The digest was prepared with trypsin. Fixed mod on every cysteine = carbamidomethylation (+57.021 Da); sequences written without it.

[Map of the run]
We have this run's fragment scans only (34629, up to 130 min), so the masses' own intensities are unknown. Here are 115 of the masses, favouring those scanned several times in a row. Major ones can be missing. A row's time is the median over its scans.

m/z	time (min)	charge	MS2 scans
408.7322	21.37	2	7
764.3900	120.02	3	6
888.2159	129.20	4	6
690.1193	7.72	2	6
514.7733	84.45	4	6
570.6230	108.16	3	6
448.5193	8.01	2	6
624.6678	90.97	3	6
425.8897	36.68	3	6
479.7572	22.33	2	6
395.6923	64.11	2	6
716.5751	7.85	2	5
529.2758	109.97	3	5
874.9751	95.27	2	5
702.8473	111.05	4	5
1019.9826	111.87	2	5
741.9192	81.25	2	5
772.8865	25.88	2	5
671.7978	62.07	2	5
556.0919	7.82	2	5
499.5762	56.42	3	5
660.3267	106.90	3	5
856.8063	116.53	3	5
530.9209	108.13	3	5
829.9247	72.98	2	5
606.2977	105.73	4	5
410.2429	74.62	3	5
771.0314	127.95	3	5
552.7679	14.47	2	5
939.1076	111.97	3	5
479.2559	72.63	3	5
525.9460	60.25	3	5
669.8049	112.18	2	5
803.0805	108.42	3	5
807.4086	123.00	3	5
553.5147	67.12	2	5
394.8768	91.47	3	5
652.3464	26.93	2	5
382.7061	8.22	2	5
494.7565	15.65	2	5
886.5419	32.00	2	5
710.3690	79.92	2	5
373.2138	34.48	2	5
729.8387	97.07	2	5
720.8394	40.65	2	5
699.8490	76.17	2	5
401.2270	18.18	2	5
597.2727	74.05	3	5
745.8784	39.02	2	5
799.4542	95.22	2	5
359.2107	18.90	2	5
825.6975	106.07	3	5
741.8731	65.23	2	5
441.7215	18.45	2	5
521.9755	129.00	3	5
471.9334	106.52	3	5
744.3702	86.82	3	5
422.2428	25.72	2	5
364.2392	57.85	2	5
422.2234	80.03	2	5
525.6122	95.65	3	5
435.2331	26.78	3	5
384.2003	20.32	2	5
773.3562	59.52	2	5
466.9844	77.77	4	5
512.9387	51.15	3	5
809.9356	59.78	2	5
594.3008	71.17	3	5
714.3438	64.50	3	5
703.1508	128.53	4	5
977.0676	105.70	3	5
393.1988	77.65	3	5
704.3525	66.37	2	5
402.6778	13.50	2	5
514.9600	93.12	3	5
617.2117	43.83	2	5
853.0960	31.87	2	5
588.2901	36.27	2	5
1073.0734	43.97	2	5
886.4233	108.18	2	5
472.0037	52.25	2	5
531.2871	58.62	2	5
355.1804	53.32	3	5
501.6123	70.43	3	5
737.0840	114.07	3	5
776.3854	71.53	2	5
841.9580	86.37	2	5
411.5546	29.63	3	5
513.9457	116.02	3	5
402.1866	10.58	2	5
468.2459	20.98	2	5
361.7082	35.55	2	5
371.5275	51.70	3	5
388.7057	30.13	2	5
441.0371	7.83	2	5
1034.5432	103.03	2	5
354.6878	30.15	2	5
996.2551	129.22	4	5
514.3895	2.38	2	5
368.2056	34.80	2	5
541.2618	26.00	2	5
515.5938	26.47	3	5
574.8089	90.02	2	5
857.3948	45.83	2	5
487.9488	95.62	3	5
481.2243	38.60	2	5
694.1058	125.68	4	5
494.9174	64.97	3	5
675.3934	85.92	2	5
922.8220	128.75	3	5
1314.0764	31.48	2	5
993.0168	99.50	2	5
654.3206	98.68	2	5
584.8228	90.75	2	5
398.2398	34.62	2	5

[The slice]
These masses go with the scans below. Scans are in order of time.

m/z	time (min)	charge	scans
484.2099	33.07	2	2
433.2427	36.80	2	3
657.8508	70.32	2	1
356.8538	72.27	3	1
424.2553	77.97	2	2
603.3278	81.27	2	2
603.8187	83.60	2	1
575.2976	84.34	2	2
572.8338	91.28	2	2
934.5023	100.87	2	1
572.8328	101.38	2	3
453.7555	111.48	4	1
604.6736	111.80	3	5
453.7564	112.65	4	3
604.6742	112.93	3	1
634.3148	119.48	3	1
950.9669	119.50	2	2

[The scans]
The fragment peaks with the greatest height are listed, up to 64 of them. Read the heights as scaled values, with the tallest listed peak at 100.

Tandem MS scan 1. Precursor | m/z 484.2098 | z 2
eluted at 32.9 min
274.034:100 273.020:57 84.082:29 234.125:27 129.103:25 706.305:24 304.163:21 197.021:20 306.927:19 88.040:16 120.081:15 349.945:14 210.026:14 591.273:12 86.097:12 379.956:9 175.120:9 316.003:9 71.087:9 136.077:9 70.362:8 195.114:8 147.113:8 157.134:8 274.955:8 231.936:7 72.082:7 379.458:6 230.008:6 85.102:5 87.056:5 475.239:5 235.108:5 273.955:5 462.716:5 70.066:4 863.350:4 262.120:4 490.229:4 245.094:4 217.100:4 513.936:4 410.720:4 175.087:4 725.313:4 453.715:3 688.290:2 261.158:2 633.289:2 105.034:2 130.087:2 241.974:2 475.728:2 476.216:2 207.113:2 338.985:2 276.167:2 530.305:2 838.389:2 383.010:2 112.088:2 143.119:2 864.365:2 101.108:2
Ranking:
  NFDTADER, 99%
Annotated peaks:
- y1, 175.12
- y2, 304.16
- y4, 490.23
- y5, 591.27
- y6, 706.31
- b2, 262.12
- y6-H2O, 688.29
- b2-NH3, 245.09
- a1, 87.06
- a2, 234.13
- immonium D, 88.04
- immonium R-NH3, 112.09
- immonium F, 120.08

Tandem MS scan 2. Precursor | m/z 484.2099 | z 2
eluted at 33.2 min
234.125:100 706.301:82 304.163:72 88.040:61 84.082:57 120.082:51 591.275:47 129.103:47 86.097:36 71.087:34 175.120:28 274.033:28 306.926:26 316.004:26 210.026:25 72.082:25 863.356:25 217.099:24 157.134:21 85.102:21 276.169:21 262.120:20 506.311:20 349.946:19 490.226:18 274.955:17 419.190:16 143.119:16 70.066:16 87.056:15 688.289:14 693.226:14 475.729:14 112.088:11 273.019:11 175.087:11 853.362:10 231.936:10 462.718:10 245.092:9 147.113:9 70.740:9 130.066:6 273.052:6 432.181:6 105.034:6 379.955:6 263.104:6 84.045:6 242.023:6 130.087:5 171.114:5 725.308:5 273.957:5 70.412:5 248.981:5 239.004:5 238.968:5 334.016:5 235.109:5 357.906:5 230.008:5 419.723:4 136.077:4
The same precursor as scan 1 and at about the same time. Recurring here: scan 1's b2, y1, y2, y4, y5 and y6.
Ranking:
  NFDTADER, 99%
Annotated peaks:
- y1, 175.12
- y2, 304.16
- y3, 419.19
- y4, 490.23
- y5, 591.28
- y6, 706.30
- b2, 262.12
- y6-H2O, 688.29
- b2-NH3, 245.09
- a1, 87.06
- a2, 234.13
- immonium E-H2O, 84.05
- immonium D, 88.04
- immonium R-NH3, 112.09
- immonium F, 120.08

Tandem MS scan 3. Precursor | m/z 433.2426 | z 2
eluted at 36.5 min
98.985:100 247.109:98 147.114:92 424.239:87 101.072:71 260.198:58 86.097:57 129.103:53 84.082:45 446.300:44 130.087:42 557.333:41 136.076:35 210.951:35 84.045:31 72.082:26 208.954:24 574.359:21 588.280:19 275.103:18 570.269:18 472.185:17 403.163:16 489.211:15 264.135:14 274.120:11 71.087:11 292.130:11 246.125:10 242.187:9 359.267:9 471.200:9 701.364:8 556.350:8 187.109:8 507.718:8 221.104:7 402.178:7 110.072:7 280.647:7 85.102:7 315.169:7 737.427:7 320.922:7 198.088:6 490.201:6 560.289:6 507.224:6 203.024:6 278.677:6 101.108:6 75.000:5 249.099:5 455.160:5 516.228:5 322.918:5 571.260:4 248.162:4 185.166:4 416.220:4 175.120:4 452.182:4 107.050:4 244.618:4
Ranking:
  QYQSVLK, 99%
Annotated peaks:
- y1, 147.11
- y2, 260.20
- y3, 359.27
- y4, 446.30
- y5, 574.36
- y6, 737.43
- b2, 292.13
- b4, 507.22
- y1-H2O, 129.10
- y1-NH3, 130.09
- y2-H2O, 242.19
- y5-H2O, 556.35
- y5-NH3, 557.33
- y5-H2O++, 278.68
- b2-H2O, 274.12
- b2-NH3, 275.10
- b3-H2O, 402.18
- b3-NH3, 403.16
- b4-H2O, 489.21
- b4-NH3, 490.20
- b5-H2O, 588.28
- b6-H2O, 701.36
- a1, 101.07
- a2, 264.14
- prec-H2O++, 424.24
- internal SV, 187.11
- internal QSV, 315.17
- immonium V, 72.08
- immonium Q-NH3, 84.05
- immonium K-NH3, 84.08
- immonium L/I, 86.10
- immonium K, 101.11
- immonium Y, 136.08

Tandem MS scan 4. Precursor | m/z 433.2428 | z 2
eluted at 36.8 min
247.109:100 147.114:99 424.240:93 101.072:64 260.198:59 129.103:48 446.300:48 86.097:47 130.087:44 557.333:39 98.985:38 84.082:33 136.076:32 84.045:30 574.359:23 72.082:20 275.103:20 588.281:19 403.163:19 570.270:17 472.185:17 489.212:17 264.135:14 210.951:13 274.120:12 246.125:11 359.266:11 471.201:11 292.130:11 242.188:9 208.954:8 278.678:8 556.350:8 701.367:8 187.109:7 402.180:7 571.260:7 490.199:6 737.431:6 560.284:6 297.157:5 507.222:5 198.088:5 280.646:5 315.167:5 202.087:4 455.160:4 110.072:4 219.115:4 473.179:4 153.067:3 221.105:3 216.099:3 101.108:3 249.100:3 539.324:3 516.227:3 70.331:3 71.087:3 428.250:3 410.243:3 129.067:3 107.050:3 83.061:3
The same precursor as scan 3 and at about the same time. Recurring here: that scan's b2, b4, y1, y2, y3, y4 and y5.
Ranking:
  QYQSVLK, 99%
Annotated peaks:
- y1, 147.11
- y2, 260.20
- y3, 359.27
- y4, 446.30
- y5, 574.36
- b2, 292.13
- b4, 507.22
- y1-H2O, 129.10
- y1-NH3, 130.09
- y2-H2O, 242.19
- y5-H2O, 556.35
- y5-NH3, 557.33
- y5-H2O++, 278.68
- b2-H2O, 274.12
- b2-NH3, 275.10
- b3-H2O, 402.18
- b3-NH3, 403.16
- b4-H2O, 489.21
- b4-NH3, 490.20
- b5-H2O, 588.28
- b6-H2O, 701.37
- a1, 101.07
- a2, 264.14
- prec-H2O++, 424.24
- internal SV, 187.11
- internal QS-H2O, 198.09
- internal QS, 216.10
- internal QSV-H2O, 297.16
- internal QSV, 315.17
- internal QSVL, 428.25
- immonium V, 72.08
- immonium Q-NH3, 84.05
- immonium K-NH3, 84.08
- immonium L/I, 86.10
- immonium K, 101.11
- immonium Y, 136.08

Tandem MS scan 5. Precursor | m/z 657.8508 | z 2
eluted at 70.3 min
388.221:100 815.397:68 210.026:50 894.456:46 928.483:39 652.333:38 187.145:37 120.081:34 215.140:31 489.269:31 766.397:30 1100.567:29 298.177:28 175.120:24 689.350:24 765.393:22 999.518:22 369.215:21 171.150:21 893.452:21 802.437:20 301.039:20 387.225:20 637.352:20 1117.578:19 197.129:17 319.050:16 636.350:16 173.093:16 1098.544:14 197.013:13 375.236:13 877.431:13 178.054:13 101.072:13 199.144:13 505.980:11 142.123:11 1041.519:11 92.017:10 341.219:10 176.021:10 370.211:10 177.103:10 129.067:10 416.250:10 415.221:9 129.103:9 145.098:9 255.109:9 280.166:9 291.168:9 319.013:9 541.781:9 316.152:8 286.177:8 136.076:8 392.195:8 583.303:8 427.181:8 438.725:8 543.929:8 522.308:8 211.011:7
Ranking:
  LTTALYYTPSGK, 99%
Annotated peaks:
- y3, 291.17
- y4, 388.22
- y5, 489.27
- y6, 652.33
- y7, 815.40
- y8, 928.48
- y9, 999.52
- y10, 1100.57
- b2, 215.14
- b4, 387.23
- y1-H2O, 129.10
- y4-H2O, 370.21
- y10-H2O++, 541.78
- b2-H2O, 197.13
- b3-H2O, 298.18
- b4-H2O, 369.22
- a2, 187.15
- internal TA-CO, 145.10
- internal TA, 173.09
- internal TAL, 286.18
- immonium Y, 136.08
Apparently also in the isolation window: AGSGFQENFTVR (2+), giving b2 129.07, y1 175.12, y3 375.24, y4 522.31, y5 636.35, y6 765.39, y7 893.45

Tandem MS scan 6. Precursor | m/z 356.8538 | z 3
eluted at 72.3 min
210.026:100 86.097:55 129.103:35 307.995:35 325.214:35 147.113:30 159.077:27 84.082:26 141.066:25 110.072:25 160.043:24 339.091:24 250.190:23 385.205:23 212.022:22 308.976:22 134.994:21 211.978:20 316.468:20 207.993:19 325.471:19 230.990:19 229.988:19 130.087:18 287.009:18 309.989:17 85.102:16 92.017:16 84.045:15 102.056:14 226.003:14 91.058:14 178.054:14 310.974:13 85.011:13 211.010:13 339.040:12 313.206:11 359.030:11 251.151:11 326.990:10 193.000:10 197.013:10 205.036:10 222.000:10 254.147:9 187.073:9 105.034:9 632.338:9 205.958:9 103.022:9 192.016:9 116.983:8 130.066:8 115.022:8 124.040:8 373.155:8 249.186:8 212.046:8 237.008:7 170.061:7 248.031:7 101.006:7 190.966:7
Ranking:
  GELHDWAIK, 99%
Annotated peaks:
- y1, 147.11
- y5, 632.34
- y6++, 385.21
- b2, 187.07
- y1-H2O, 129.10
- y1-NH3, 130.09
- a2, 159.08
- immonium E-H2O, 84.05
- immonium K-NH3, 84.08
- immonium L/I, 86.10
- immonium E, 102.06
- immonium H, 110.07

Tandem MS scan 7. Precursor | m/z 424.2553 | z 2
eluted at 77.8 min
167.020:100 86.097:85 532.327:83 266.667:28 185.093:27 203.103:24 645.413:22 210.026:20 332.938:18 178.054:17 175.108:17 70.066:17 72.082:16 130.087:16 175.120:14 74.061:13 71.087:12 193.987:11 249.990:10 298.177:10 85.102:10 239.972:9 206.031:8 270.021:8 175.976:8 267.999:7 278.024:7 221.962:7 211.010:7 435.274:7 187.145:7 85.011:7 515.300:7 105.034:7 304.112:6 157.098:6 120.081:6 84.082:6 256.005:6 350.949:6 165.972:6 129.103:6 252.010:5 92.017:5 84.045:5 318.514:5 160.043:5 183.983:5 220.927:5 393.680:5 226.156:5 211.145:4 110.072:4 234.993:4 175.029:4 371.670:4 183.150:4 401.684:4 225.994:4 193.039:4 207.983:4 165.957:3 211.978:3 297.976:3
Ranking:
  TTLPLFR, 98%
Annotated peaks:
- y1, 175.12
- y3, 435.27
- y4, 532.33
- y4++, 266.67
- y5, 645.41
- b2, 203.10
- y4-NH3, 515.30
- b2-H2O, 185.09
- b3-H2O, 298.18
- a1, 74.06
- a2, 175.11
- internal LP-CO, 183.15
- internal LP, 211.15
- immonium P, 70.07
- immonium L/I, 86.10
- immonium F, 120.08

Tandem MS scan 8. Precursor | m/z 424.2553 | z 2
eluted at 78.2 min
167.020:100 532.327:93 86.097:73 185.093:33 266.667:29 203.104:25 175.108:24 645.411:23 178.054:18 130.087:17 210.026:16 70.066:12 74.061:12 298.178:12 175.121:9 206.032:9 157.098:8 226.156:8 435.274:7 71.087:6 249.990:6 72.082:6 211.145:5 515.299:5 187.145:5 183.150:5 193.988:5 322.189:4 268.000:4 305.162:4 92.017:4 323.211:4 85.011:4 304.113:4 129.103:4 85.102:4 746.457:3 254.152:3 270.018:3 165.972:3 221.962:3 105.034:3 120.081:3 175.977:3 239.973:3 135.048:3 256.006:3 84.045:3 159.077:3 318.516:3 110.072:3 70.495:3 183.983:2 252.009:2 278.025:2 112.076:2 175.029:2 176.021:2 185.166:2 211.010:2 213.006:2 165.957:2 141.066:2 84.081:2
Same precursor as scan 7 and at about the same time. The peaks in common include scan 7's b2, y1, y3, y4, y4++ and y5.
Ranking:
  TTLPLFR, 99%
Annotated peaks:
- y1, 175.12
- y2, 322.19
- y3, 435.27
- y4, 532.33
- y4++, 266.67
- y5, 645.41
- y5++, 323.21
- y6, 746.46
- b2, 203.10
- y2-NH3, 305.16
- y4-NH3, 515.30
- b2-H2O, 185.09
- b3-H2O, 298.18
- a1, 74.06
- a2, 175.11
- internal LP-CO, 183.15
- internal LP, 211.15
- immonium P, 70.07
- immonium L/I, 86.10
- immonium F, 120.08

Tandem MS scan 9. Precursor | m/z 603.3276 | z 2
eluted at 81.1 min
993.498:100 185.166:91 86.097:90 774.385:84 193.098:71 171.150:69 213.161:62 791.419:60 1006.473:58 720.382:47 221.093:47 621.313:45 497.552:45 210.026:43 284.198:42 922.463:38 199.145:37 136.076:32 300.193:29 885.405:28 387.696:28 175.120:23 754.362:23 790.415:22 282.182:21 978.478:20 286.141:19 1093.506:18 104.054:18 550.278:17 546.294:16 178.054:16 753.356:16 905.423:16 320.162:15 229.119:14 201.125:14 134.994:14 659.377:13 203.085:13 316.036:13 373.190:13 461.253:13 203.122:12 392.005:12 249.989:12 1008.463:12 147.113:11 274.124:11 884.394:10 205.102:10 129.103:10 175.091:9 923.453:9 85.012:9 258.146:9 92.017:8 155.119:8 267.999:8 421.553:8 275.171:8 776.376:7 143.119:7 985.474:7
Ranking:
  VIAMAVANGFGR, 99%
Annotated peaks:
- y1, 175.12
- y5, 550.28
- y6, 621.31
- y7, 720.38
- y8, 791.42
- y9, 922.46
- y10, 993.50
- b2, 213.16
- b3, 284.20
- y8-NH3, 774.39
- y8-NH3++, 387.70
- a2, 185.17
- internal AM-CO, 175.09
- internal AM, 203.09
- internal AMA, 274.12
- internal AMAV, 373.19
- immonium L/I, 86.10
- immonium M, 104.05

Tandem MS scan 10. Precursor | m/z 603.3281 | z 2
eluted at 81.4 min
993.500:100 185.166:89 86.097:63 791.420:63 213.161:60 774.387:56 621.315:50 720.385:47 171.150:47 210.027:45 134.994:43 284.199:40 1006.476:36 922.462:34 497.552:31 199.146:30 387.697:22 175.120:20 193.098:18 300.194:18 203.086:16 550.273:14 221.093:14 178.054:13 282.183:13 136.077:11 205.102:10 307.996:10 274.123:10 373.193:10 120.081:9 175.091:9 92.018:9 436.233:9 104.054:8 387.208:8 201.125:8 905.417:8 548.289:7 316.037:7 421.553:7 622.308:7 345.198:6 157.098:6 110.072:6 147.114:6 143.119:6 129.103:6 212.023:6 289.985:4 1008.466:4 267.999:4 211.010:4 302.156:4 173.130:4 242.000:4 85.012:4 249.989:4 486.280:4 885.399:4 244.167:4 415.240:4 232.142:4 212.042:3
The same precursor as scan 9 and at about the same time. The peaks in common include scan 9's b3, y1, y5, y6, y7, y8, y9 and y10.
Ranking:
  VIAMAVANGFGR, 99%
Annotated peaks:
- y1, 175.12
- y2, 232.14
- y4, 436.23
- y5, 550.27
- y6, 621.32
- y7, 720.39
- y8, 791.42
- y9, 922.46
- y10, 993.50
- b2, 213.16
- b3, 284.20
- b4, 415.24
- b5, 486.28
- y8-NH3++, 387.70
- a2, 185.17
- internal AM-CO, 175.09
- internal AM, 203.09
- internal AMA, 274.12
- internal MAV, 302.16
- internal AMAV, 373.19
- internal IAMA, 387.21
- immonium L/I, 86.10
- immonium M, 104.05
- immonium F, 120.08

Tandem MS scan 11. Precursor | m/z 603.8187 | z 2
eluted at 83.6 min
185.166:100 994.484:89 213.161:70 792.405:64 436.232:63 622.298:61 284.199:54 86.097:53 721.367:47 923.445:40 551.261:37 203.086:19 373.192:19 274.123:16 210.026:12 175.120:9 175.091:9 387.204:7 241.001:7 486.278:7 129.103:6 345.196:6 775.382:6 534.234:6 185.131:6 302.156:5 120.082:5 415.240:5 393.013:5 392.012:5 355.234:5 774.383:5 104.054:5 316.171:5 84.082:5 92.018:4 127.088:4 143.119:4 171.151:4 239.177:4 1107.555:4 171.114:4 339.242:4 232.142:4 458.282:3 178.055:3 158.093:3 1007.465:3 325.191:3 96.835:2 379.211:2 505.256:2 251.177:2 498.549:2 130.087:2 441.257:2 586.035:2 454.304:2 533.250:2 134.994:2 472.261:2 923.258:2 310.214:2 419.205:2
Relative to scan 10, the neutral mass is about 0.98 Da heavier. The peaks in common include that scan's b2, b3, b4, b5, y1, y2 and y4. Moved by the same mass: that scan's y5 to 551.26, y6 to 622.30, y7 to 721.37, y8 to 792.41, y9 to 923.45.
Ranking:
  VIAMAVAN(+0.98)GFGR, 99%
Annotated peaks:
- y1, 175.12
- y2, 232.14
- y3, 379.21
- y4, 436.23
- y5, 551.26
- y6, 622.30
- y7, 721.37
- y8, 792.41
- y9, 923.45
- y10, 994.48
- b2, 213.16
- b3, 284.20
- b4, 415.24
- b5, 486.28
- y1-NH3, 158.09
- y4-NH3, 419.21
- y5-NH3, 534.23
- y8-NH3, 775.38
- a2, 185.17
- a5, 458.28
- internal AV-CO, 143.12
- internal AV, 171.11
- internal AM-CO, 175.09
- internal IA, 185.13
- internal AM, 203.09
- internal AMA, 274.12
- internal MAV, 302.16
- internal IAM, 316.17
- internal AMAV, 373.19
- immonium L/I, 86.10
- immonium M, 104.05
- immonium F, 120.08

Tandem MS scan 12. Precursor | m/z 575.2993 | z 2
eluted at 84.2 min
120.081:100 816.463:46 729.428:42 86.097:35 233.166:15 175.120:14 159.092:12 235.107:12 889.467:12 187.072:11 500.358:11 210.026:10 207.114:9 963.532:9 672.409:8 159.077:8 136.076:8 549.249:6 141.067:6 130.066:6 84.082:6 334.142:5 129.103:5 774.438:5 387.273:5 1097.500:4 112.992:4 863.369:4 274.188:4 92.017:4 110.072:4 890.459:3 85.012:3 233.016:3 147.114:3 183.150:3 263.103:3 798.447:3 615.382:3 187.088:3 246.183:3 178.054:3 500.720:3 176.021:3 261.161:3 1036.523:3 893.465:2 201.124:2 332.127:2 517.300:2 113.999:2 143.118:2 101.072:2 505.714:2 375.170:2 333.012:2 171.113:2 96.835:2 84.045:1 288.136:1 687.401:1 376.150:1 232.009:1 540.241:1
Ranking:
  ADFSGGDLIVR, 99%
Annotated peaks:
- y1, 175.12
- y2, 274.19
- y3, 387.27
- y4, 500.36
- y5, 615.38
- y6, 672.41
- y7, 729.43
- y8, 816.46
- y9, 963.53
- b2, 187.07
- b3, 334.14
- y8-H2O, 798.45
- a2, 159.08
- internal FS-CO, 207.11
- internal FS, 235.11
- internal DF, 263.10
- immonium L/I, 86.10
- immonium F, 120.08

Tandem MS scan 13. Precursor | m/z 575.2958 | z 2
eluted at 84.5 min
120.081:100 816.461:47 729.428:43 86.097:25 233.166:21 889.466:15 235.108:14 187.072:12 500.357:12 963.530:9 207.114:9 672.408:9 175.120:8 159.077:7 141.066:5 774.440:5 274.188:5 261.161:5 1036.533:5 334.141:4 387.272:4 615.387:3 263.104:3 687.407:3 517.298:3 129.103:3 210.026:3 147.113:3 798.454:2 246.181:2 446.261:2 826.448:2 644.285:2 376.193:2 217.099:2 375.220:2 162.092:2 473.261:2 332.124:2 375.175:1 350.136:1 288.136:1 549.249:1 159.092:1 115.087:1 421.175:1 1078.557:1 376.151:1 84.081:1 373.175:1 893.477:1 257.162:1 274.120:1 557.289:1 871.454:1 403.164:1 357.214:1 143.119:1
Same precursor as scan 12 and at about the same time. Shared peaks include that scan's y2, y3, y4, y5, y6, y7, y8 and y9.
Ranking:
  ADFSGGDLIVR, 90%
Annotated peaks:
- y1, 175.12
- y2, 274.19
- y3, 387.27
- y4, 500.36
- y5, 615.39
- y6, 672.41
- y7, 729.43
- y8, 816.46
- y9, 963.53
- y10, 1078.56
- b2, 187.07
- b3, 334.14
- b4, 421.18
- y2-NH3, 257.16
- y8-H2O, 798.45
- y9-H2O++, 473.26
- b4-H2O, 403.16
- a2, 159.08
- internal FS-CO, 207.11
- internal FS-H2O, 217.10
- internal FS, 235.11
- internal DF, 263.10
- internal DFS-H2O, 332.12
- internal DFS, 350.14
- immonium L/I, 86.10
- immonium F, 120.08

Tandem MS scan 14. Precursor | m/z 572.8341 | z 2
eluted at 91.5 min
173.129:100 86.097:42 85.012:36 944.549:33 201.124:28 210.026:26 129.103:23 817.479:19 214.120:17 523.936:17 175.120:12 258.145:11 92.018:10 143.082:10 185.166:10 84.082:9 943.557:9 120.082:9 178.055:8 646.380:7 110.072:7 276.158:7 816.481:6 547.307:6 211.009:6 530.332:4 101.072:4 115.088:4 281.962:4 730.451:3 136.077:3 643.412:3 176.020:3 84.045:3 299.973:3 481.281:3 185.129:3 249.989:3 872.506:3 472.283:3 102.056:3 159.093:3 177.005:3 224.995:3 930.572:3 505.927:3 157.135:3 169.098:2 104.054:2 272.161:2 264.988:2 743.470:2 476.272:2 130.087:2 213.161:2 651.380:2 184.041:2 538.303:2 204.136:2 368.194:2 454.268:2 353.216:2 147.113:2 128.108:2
Ranking:
  TVGAGIVASIKE, 99%
Annotated peaks:
- y2, 276.16
- y4, 476.27
- y5, 547.31
- y6, 646.38
- y8, 816.48
- y10, 944.55
- b2, 201.12
- b3, 258.15
- b5-H2O, 368.19
- b6-H2O, 481.28
- b8-H2O, 651.38
- a2, 173.13
- internal IV-CO, 185.17
- internal IV, 213.16
- internal ASI, 272.16
- immonium E-H2O, 84.05
- immonium K-NH3, 84.08
- immonium L/I, 86.10
- immonium E, 102.06
Apparently also in the isolation window: AAALSSIIEIR (2+), giving b2 143.08, y1 175.12, b3 214.12, y4 530.33, y5 643.41, y6 730.45, y7 817.48

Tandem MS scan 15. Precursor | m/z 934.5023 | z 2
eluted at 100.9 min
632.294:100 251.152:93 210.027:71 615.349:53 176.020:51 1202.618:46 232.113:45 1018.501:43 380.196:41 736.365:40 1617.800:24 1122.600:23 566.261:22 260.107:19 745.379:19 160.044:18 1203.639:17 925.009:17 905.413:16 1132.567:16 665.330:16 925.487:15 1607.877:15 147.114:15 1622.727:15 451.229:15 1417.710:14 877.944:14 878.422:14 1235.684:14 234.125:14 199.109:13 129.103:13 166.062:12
Ranking: no reliable match

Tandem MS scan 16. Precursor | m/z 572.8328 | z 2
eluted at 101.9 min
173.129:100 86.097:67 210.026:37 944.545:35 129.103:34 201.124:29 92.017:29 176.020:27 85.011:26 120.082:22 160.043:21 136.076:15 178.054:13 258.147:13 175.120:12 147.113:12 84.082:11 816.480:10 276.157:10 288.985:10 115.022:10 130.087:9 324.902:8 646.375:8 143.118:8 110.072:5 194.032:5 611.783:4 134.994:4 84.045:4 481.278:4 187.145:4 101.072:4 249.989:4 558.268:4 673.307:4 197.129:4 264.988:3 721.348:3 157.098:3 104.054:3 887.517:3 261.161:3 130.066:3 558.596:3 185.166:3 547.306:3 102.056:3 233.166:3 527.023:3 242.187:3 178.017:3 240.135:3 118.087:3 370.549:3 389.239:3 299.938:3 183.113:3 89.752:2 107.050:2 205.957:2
The same precursor as scan 14, but 10 min later. The peaks in common include scan 14's b2, b3, y2, y5, y6, y8 and y10.
Ranking:
  TVGAGIVASIKE, 99%
Annotated peaks:
- y2, 276.16
- y3, 389.24
- y5, 547.31
- y6, 646.38
- y8, 816.48
- y9, 887.52
- y10, 944.55
- b2, 201.12
- b3, 258.15
- b2-H2O, 183.11
- b3-H2O, 240.14
- b6-H2O, 481.28
- a2, 173.13
- internal VG-CO, 129.10
- internal VG, 157.10
- internal IK, 242.19
- immonium E-H2O, 84.05
- immonium K-NH3, 84.08
- immonium L/I, 86.10
- immonium E, 102.06

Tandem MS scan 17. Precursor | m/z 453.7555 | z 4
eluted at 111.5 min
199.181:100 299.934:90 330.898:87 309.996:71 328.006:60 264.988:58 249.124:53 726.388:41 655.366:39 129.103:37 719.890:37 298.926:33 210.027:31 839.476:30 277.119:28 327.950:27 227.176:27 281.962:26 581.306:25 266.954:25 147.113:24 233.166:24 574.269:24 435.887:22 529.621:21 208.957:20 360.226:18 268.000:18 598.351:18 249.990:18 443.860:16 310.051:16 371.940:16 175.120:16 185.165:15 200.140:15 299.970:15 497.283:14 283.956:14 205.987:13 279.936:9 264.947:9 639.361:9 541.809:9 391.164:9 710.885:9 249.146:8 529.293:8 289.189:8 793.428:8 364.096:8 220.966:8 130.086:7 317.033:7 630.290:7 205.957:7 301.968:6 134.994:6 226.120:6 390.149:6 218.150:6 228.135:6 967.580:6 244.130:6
Ranking:
  LLFENLDKLSAAHAAAK, 99%
Annotated peaks:
- y1, 147.11
- y2, 218.15
- y3, 289.19
- y4, 360.23
- y5, 497.28
- y5++, 249.15
- y7, 639.36
- y8, 726.39
- y9, 839.48
- y10, 967.58
- y11++, 541.81
- y12++, 598.35
- y13++, 655.37
- y14++, 719.89
- y15++, 793.43
- y15+++, 529.29
- b2, 227.18
- y1-H2O, 129.10
- y1-NH3, 130.09
- y2-H2O, 200.14
- y14-H2O++, 710.89
- a2, 199.18
- internal FEN, 391.16

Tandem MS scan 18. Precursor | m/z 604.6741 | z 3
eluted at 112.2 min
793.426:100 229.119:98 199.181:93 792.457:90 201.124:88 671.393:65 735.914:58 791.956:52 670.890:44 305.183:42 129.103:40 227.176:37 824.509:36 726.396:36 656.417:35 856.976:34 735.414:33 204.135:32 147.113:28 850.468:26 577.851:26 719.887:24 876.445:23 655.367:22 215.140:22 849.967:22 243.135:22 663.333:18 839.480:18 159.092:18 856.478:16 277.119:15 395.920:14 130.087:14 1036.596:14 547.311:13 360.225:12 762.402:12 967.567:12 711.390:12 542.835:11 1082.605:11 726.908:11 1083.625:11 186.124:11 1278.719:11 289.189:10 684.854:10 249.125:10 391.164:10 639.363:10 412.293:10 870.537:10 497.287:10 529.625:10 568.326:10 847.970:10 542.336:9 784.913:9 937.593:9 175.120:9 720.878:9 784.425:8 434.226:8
The same neutral mass as scan 17, at another charge. The peaks in common include that scan's y5, y7, y8, y9, y10, y13++, y14++ and y15++.
Ranking:
  LLFENLDKLSAAHAAAK, 99%
Annotated peaks:
- y1, 147.11
- y3, 289.19
- y4, 360.23
- y5, 497.29
- y6, 568.33
- y7, 639.36
- y8, 726.40
- y9, 839.48
- y10, 967.57
- y11, 1082.61
- y13++, 655.37
- y14++, 719.89
- y15++, 793.43
- y16++, 849.97
- b2, 227.18
- b13++, 726.91
- y1-H2O, 129.10
- y1-NH3, 130.09
- y2-NH3, 201.12
- y14-NH3++, 711.39
- y15-H2O++, 784.43
- y15-NH3++, 784.91
- a2, 199.18
- internal FEN, 391.16
- y16++ isotope, 850.47

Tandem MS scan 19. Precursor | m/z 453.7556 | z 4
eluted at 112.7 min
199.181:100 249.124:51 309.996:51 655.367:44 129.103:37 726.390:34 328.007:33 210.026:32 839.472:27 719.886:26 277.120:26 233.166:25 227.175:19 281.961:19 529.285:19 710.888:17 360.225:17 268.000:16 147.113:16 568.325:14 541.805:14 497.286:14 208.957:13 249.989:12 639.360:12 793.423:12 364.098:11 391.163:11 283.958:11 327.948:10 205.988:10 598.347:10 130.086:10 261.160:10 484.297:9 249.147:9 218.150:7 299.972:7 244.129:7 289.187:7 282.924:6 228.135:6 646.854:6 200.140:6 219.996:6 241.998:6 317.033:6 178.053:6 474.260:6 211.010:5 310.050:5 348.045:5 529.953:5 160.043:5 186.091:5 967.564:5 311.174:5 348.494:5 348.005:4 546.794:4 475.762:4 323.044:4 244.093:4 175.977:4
Same precursor as scan 17. Shared peaks include that scan's y9, y10, y11++, y12++, y13++, y14++, y15++ and y15+++.
Ranking:
  LLFENLDKLSAAHAAAK, 99%
Annotated peaks:
- y1, 147.11
- y2, 218.15
- y3, 289.19
- y4, 360.23
- y5, 497.29
- y5++, 249.15
- y6, 568.33
- y7, 639.36
- y8, 726.39
- y9, 839.47
- y10, 967.56
- y10++, 484.30
- y11++, 541.81
- y12++, 598.35
- y13++, 655.37
- y14++, 719.89
- y15++, 793.42
- y15+++, 529.29
- b2, 227.18
- y1-H2O, 129.10
- y1-NH3, 130.09
- y2-H2O, 200.14
- y13-NH3++, 646.85
- y14-H2O++, 710.89
- a2, 199.18
- internal NL, 228.14
- internal LF-CO, 233.17
- internal EN, 244.09
- internal DK, 244.13
- internal FE-CO, 249.12
- internal LF, 261.16
- internal FE, 277.12
- internal FEN, 391.16

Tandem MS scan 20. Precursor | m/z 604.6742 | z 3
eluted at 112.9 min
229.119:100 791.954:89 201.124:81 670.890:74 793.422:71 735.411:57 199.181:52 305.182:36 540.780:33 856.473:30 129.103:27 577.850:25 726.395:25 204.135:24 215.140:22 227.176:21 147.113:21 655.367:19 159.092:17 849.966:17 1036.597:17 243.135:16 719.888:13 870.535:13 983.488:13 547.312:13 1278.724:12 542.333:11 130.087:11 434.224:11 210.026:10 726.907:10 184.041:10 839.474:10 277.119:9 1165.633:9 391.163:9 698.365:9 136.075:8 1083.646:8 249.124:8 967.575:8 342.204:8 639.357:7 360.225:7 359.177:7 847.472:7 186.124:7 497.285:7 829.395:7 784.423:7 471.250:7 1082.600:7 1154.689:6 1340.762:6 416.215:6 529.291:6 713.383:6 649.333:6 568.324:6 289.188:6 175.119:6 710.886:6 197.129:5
Same precursor as scan 18. Shared peaks include scan 18's y8, y9, y10, y11, y13++, y14++, y15++ and y16++.
Ranking:
  LLFENLDKLSAAHAAAK, 99%
Annotated peaks:
- y1, 147.11
- y3, 289.19
- y4, 360.23
- y5, 497.29
- y6, 568.32
- y7, 639.36
- y8, 726.40
- y9, 839.47
- y10, 967.58
- y11, 1082.60
- y13++, 655.37
- y14++, 719.89
- y15++, 793.42
- y16++, 849.97
- b2, 227.18
- y1-H2O, 129.10
- y1-NH3, 130.09
- y2-NH3, 201.12
- y14-H2O++, 710.89
- y15-H2O++, 784.42
- b6-NH3, 713.38
- a2, 199.18
- internal FEN, 391.16
Apparently also in the isolation window: VEIEWAGRPLILETGK (3+), giving y2 204.14, b2 229.12, y3 305.18, b3 342.20, y4 434.22, b4 471.25, y5 547.31, y8 870.54, y11 1154.69

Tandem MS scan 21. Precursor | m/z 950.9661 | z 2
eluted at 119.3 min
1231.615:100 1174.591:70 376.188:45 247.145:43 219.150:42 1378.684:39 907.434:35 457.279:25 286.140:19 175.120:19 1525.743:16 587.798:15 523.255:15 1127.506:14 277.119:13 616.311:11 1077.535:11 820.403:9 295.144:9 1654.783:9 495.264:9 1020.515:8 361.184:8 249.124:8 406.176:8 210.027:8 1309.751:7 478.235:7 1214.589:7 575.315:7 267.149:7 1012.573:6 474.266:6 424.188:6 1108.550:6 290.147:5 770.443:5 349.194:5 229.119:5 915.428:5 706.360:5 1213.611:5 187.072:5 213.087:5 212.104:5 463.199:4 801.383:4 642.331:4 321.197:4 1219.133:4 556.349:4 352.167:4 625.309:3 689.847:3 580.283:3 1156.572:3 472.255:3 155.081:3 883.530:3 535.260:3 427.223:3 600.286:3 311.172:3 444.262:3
Ranking:
  FVEFFGPGLSNMTLADR, 99%
Annotated peaks:
- y1, 175.12
- y2, 290.15
- y3, 361.18
- y4, 474.27
- y5, 575.32
- y6, 706.36
- y7, 820.40
- y8, 907.43
- y9, 1020.52
- y10, 1077.54
- y11, 1174.59
- y11++, 587.80
- y12, 1231.62
- y12++, 616.31
- y13, 1378.68
- y13++, 689.85
- y14, 1525.74
- y15, 1654.78
- b2, 247.15
- b3, 376.19
- b4, 523.26
- y11-H2O, 1156.57
- y12-H2O, 1213.61
- y12-NH3, 1214.59
- a2, 219.15
- a4, 495.26
- internal GP, 155.08
- internal AD, 187.07
- internal GPG, 212.10
- internal VE, 229.12
- internal EF-CO, 249.12
- internal FF-CO, 267.15
- internal EF, 277.12
- internal FF, 295.14
- internal FFG, 352.17
- internal EFF-H2O, 406.18
- internal EFF, 424.19
- internal PGLSNM, 600.29

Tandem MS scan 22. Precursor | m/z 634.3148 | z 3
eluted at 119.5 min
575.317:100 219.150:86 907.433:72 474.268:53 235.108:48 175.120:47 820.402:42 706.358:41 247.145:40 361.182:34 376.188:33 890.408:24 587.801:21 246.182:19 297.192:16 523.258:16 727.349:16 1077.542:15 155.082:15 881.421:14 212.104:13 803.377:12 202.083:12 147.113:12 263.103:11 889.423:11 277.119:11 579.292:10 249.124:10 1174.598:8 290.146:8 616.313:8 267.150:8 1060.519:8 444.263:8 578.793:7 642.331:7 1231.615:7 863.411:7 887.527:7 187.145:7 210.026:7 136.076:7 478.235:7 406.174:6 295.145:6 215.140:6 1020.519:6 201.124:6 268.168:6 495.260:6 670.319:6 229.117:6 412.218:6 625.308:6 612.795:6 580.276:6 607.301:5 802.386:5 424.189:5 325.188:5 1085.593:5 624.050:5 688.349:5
The same neutral mass as scan 21, at another charge and at about the same time. Recurring here: scan 21's y7, y8, y9, y10, y11, y11++, y12 and y12++.
Ranking:
  FVEFFGPGLSNMTLADR, 99%
Annotated peaks:
- y1, 175.12
- y2, 290.15
- y3, 361.18
- y4, 474.27
- y5, 575.32
- y6, 706.36
- y7, 820.40
- y8, 907.43
- y9, 1020.52
- y10, 1077.54
- y11, 1174.60
- y11++, 587.80
- y12, 1231.62
- y12++, 616.31
- b2, 247.15
- b3, 376.19
- b4, 523.26
- b5, 670.32
- b6, 727.35
- b8, 881.42
- y6-H2O, 688.35
- y7-H2O, 802.39
- y7-NH3, 803.38
- y8-H2O, 889.42
- y8-NH3, 890.41
- y10-NH3, 1060.52
- y11-H2O++, 578.79
- y11-NH3++, 579.29
- y12-H2O++, 607.30
- b8-H2O, 863.41
- a2, 219.15
- a4, 495.26
- a5, 642.33
- internal GP, 155.08
- internal TL-CO, 187.15
- internal LS, 201.12
- internal SN, 202.08
- internal GPG, 212.10
- internal TL, 215.14
- internal VE, 229.12
- internal EF-CO, 249.12
- internal FF-CO, 267.15
- internal PGL, 268.17
- internal EF, 277.12
- internal FF, 295.15
- internal GPGL, 325.19
- internal EFF, 424.19

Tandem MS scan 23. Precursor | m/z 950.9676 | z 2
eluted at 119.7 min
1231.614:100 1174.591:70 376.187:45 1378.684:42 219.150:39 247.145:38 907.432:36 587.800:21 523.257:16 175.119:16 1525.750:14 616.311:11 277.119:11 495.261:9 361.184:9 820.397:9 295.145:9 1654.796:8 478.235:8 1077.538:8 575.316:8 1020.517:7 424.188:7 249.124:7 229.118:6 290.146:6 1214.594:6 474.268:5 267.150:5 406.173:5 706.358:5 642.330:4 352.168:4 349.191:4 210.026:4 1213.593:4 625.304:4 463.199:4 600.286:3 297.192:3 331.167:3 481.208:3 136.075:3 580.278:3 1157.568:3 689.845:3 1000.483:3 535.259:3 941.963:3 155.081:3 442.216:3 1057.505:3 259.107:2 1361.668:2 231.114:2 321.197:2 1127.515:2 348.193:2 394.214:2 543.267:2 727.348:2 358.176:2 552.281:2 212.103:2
The same neutral mass as scan 22, at another charge and at about the same time. Recurring here: scan 22's y7, y8, y9, y10, y11, y11++, y12 and y12++.
Ranking:
  FVEFFGPGLSNMTLADR, 99%
Annotated peaks:
- y1, 175.12
- y2, 290.15
- y3, 361.18
- y4, 474.27
- y5, 575.32
- y6, 706.36
- y7, 820.40
- y8, 907.43
- y9, 1020.52
- y10, 1077.54
- y11, 1174.59
- y11++, 587.80
- y12, 1231.61
- y12++, 616.31
- y13, 1378.68
- y13++, 689.85
- y14, 1525.75
- y15, 1654.80
- b2, 247.15
- b3, 376.19
- b4, 523.26
- b6, 727.35
- y11-NH3, 1157.57
- y12-H2O, 1213.59
- y12-NH3, 1214.59
- b3-H2O, 358.18
- a2, 219.15
- a3, 348.19
- a4, 495.26
- prec-H2O++, 941.96
- internal GP, 155.08
- internal GPG, 212.10
- internal VE, 229.12
- internal EF-CO, 249.12
- internal EF-H2O, 259.11
- internal FF-CO, 267.15
- internal EF, 277.12
- internal FF, 295.15
- internal FFG, 352.17
- internal EFF, 424.19
- internal EFFG, 481.21
- internal PGLSNM, 600.29

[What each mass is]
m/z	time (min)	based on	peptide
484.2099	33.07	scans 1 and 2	NFDTADER
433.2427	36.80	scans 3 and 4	QYQSVLK
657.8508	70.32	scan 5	LTTALYYTPSGK
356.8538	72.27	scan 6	GELHDWAIK
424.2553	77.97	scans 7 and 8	TTLPLFR
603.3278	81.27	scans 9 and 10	VIAMAVANGFGR
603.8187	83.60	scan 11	VIAMAVAN(+0.98)GFGR
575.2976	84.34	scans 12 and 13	ADFSGGDLIVR
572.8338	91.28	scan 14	TVGAGIVASIKE
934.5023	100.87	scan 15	unknown
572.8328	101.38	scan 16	TVGAGIVASIKE
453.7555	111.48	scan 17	LLFENLDKLSAAHAAAK
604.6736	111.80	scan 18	LLFENLDKLSAAHAAAK
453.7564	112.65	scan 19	LLFENLDKLSAAHAAAK
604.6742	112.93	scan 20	LLFENLDKLSAAHAAAK
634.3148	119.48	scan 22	FVEFFGPGLSNMTLADR
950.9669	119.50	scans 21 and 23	FVEFFGPGLSNMTLADR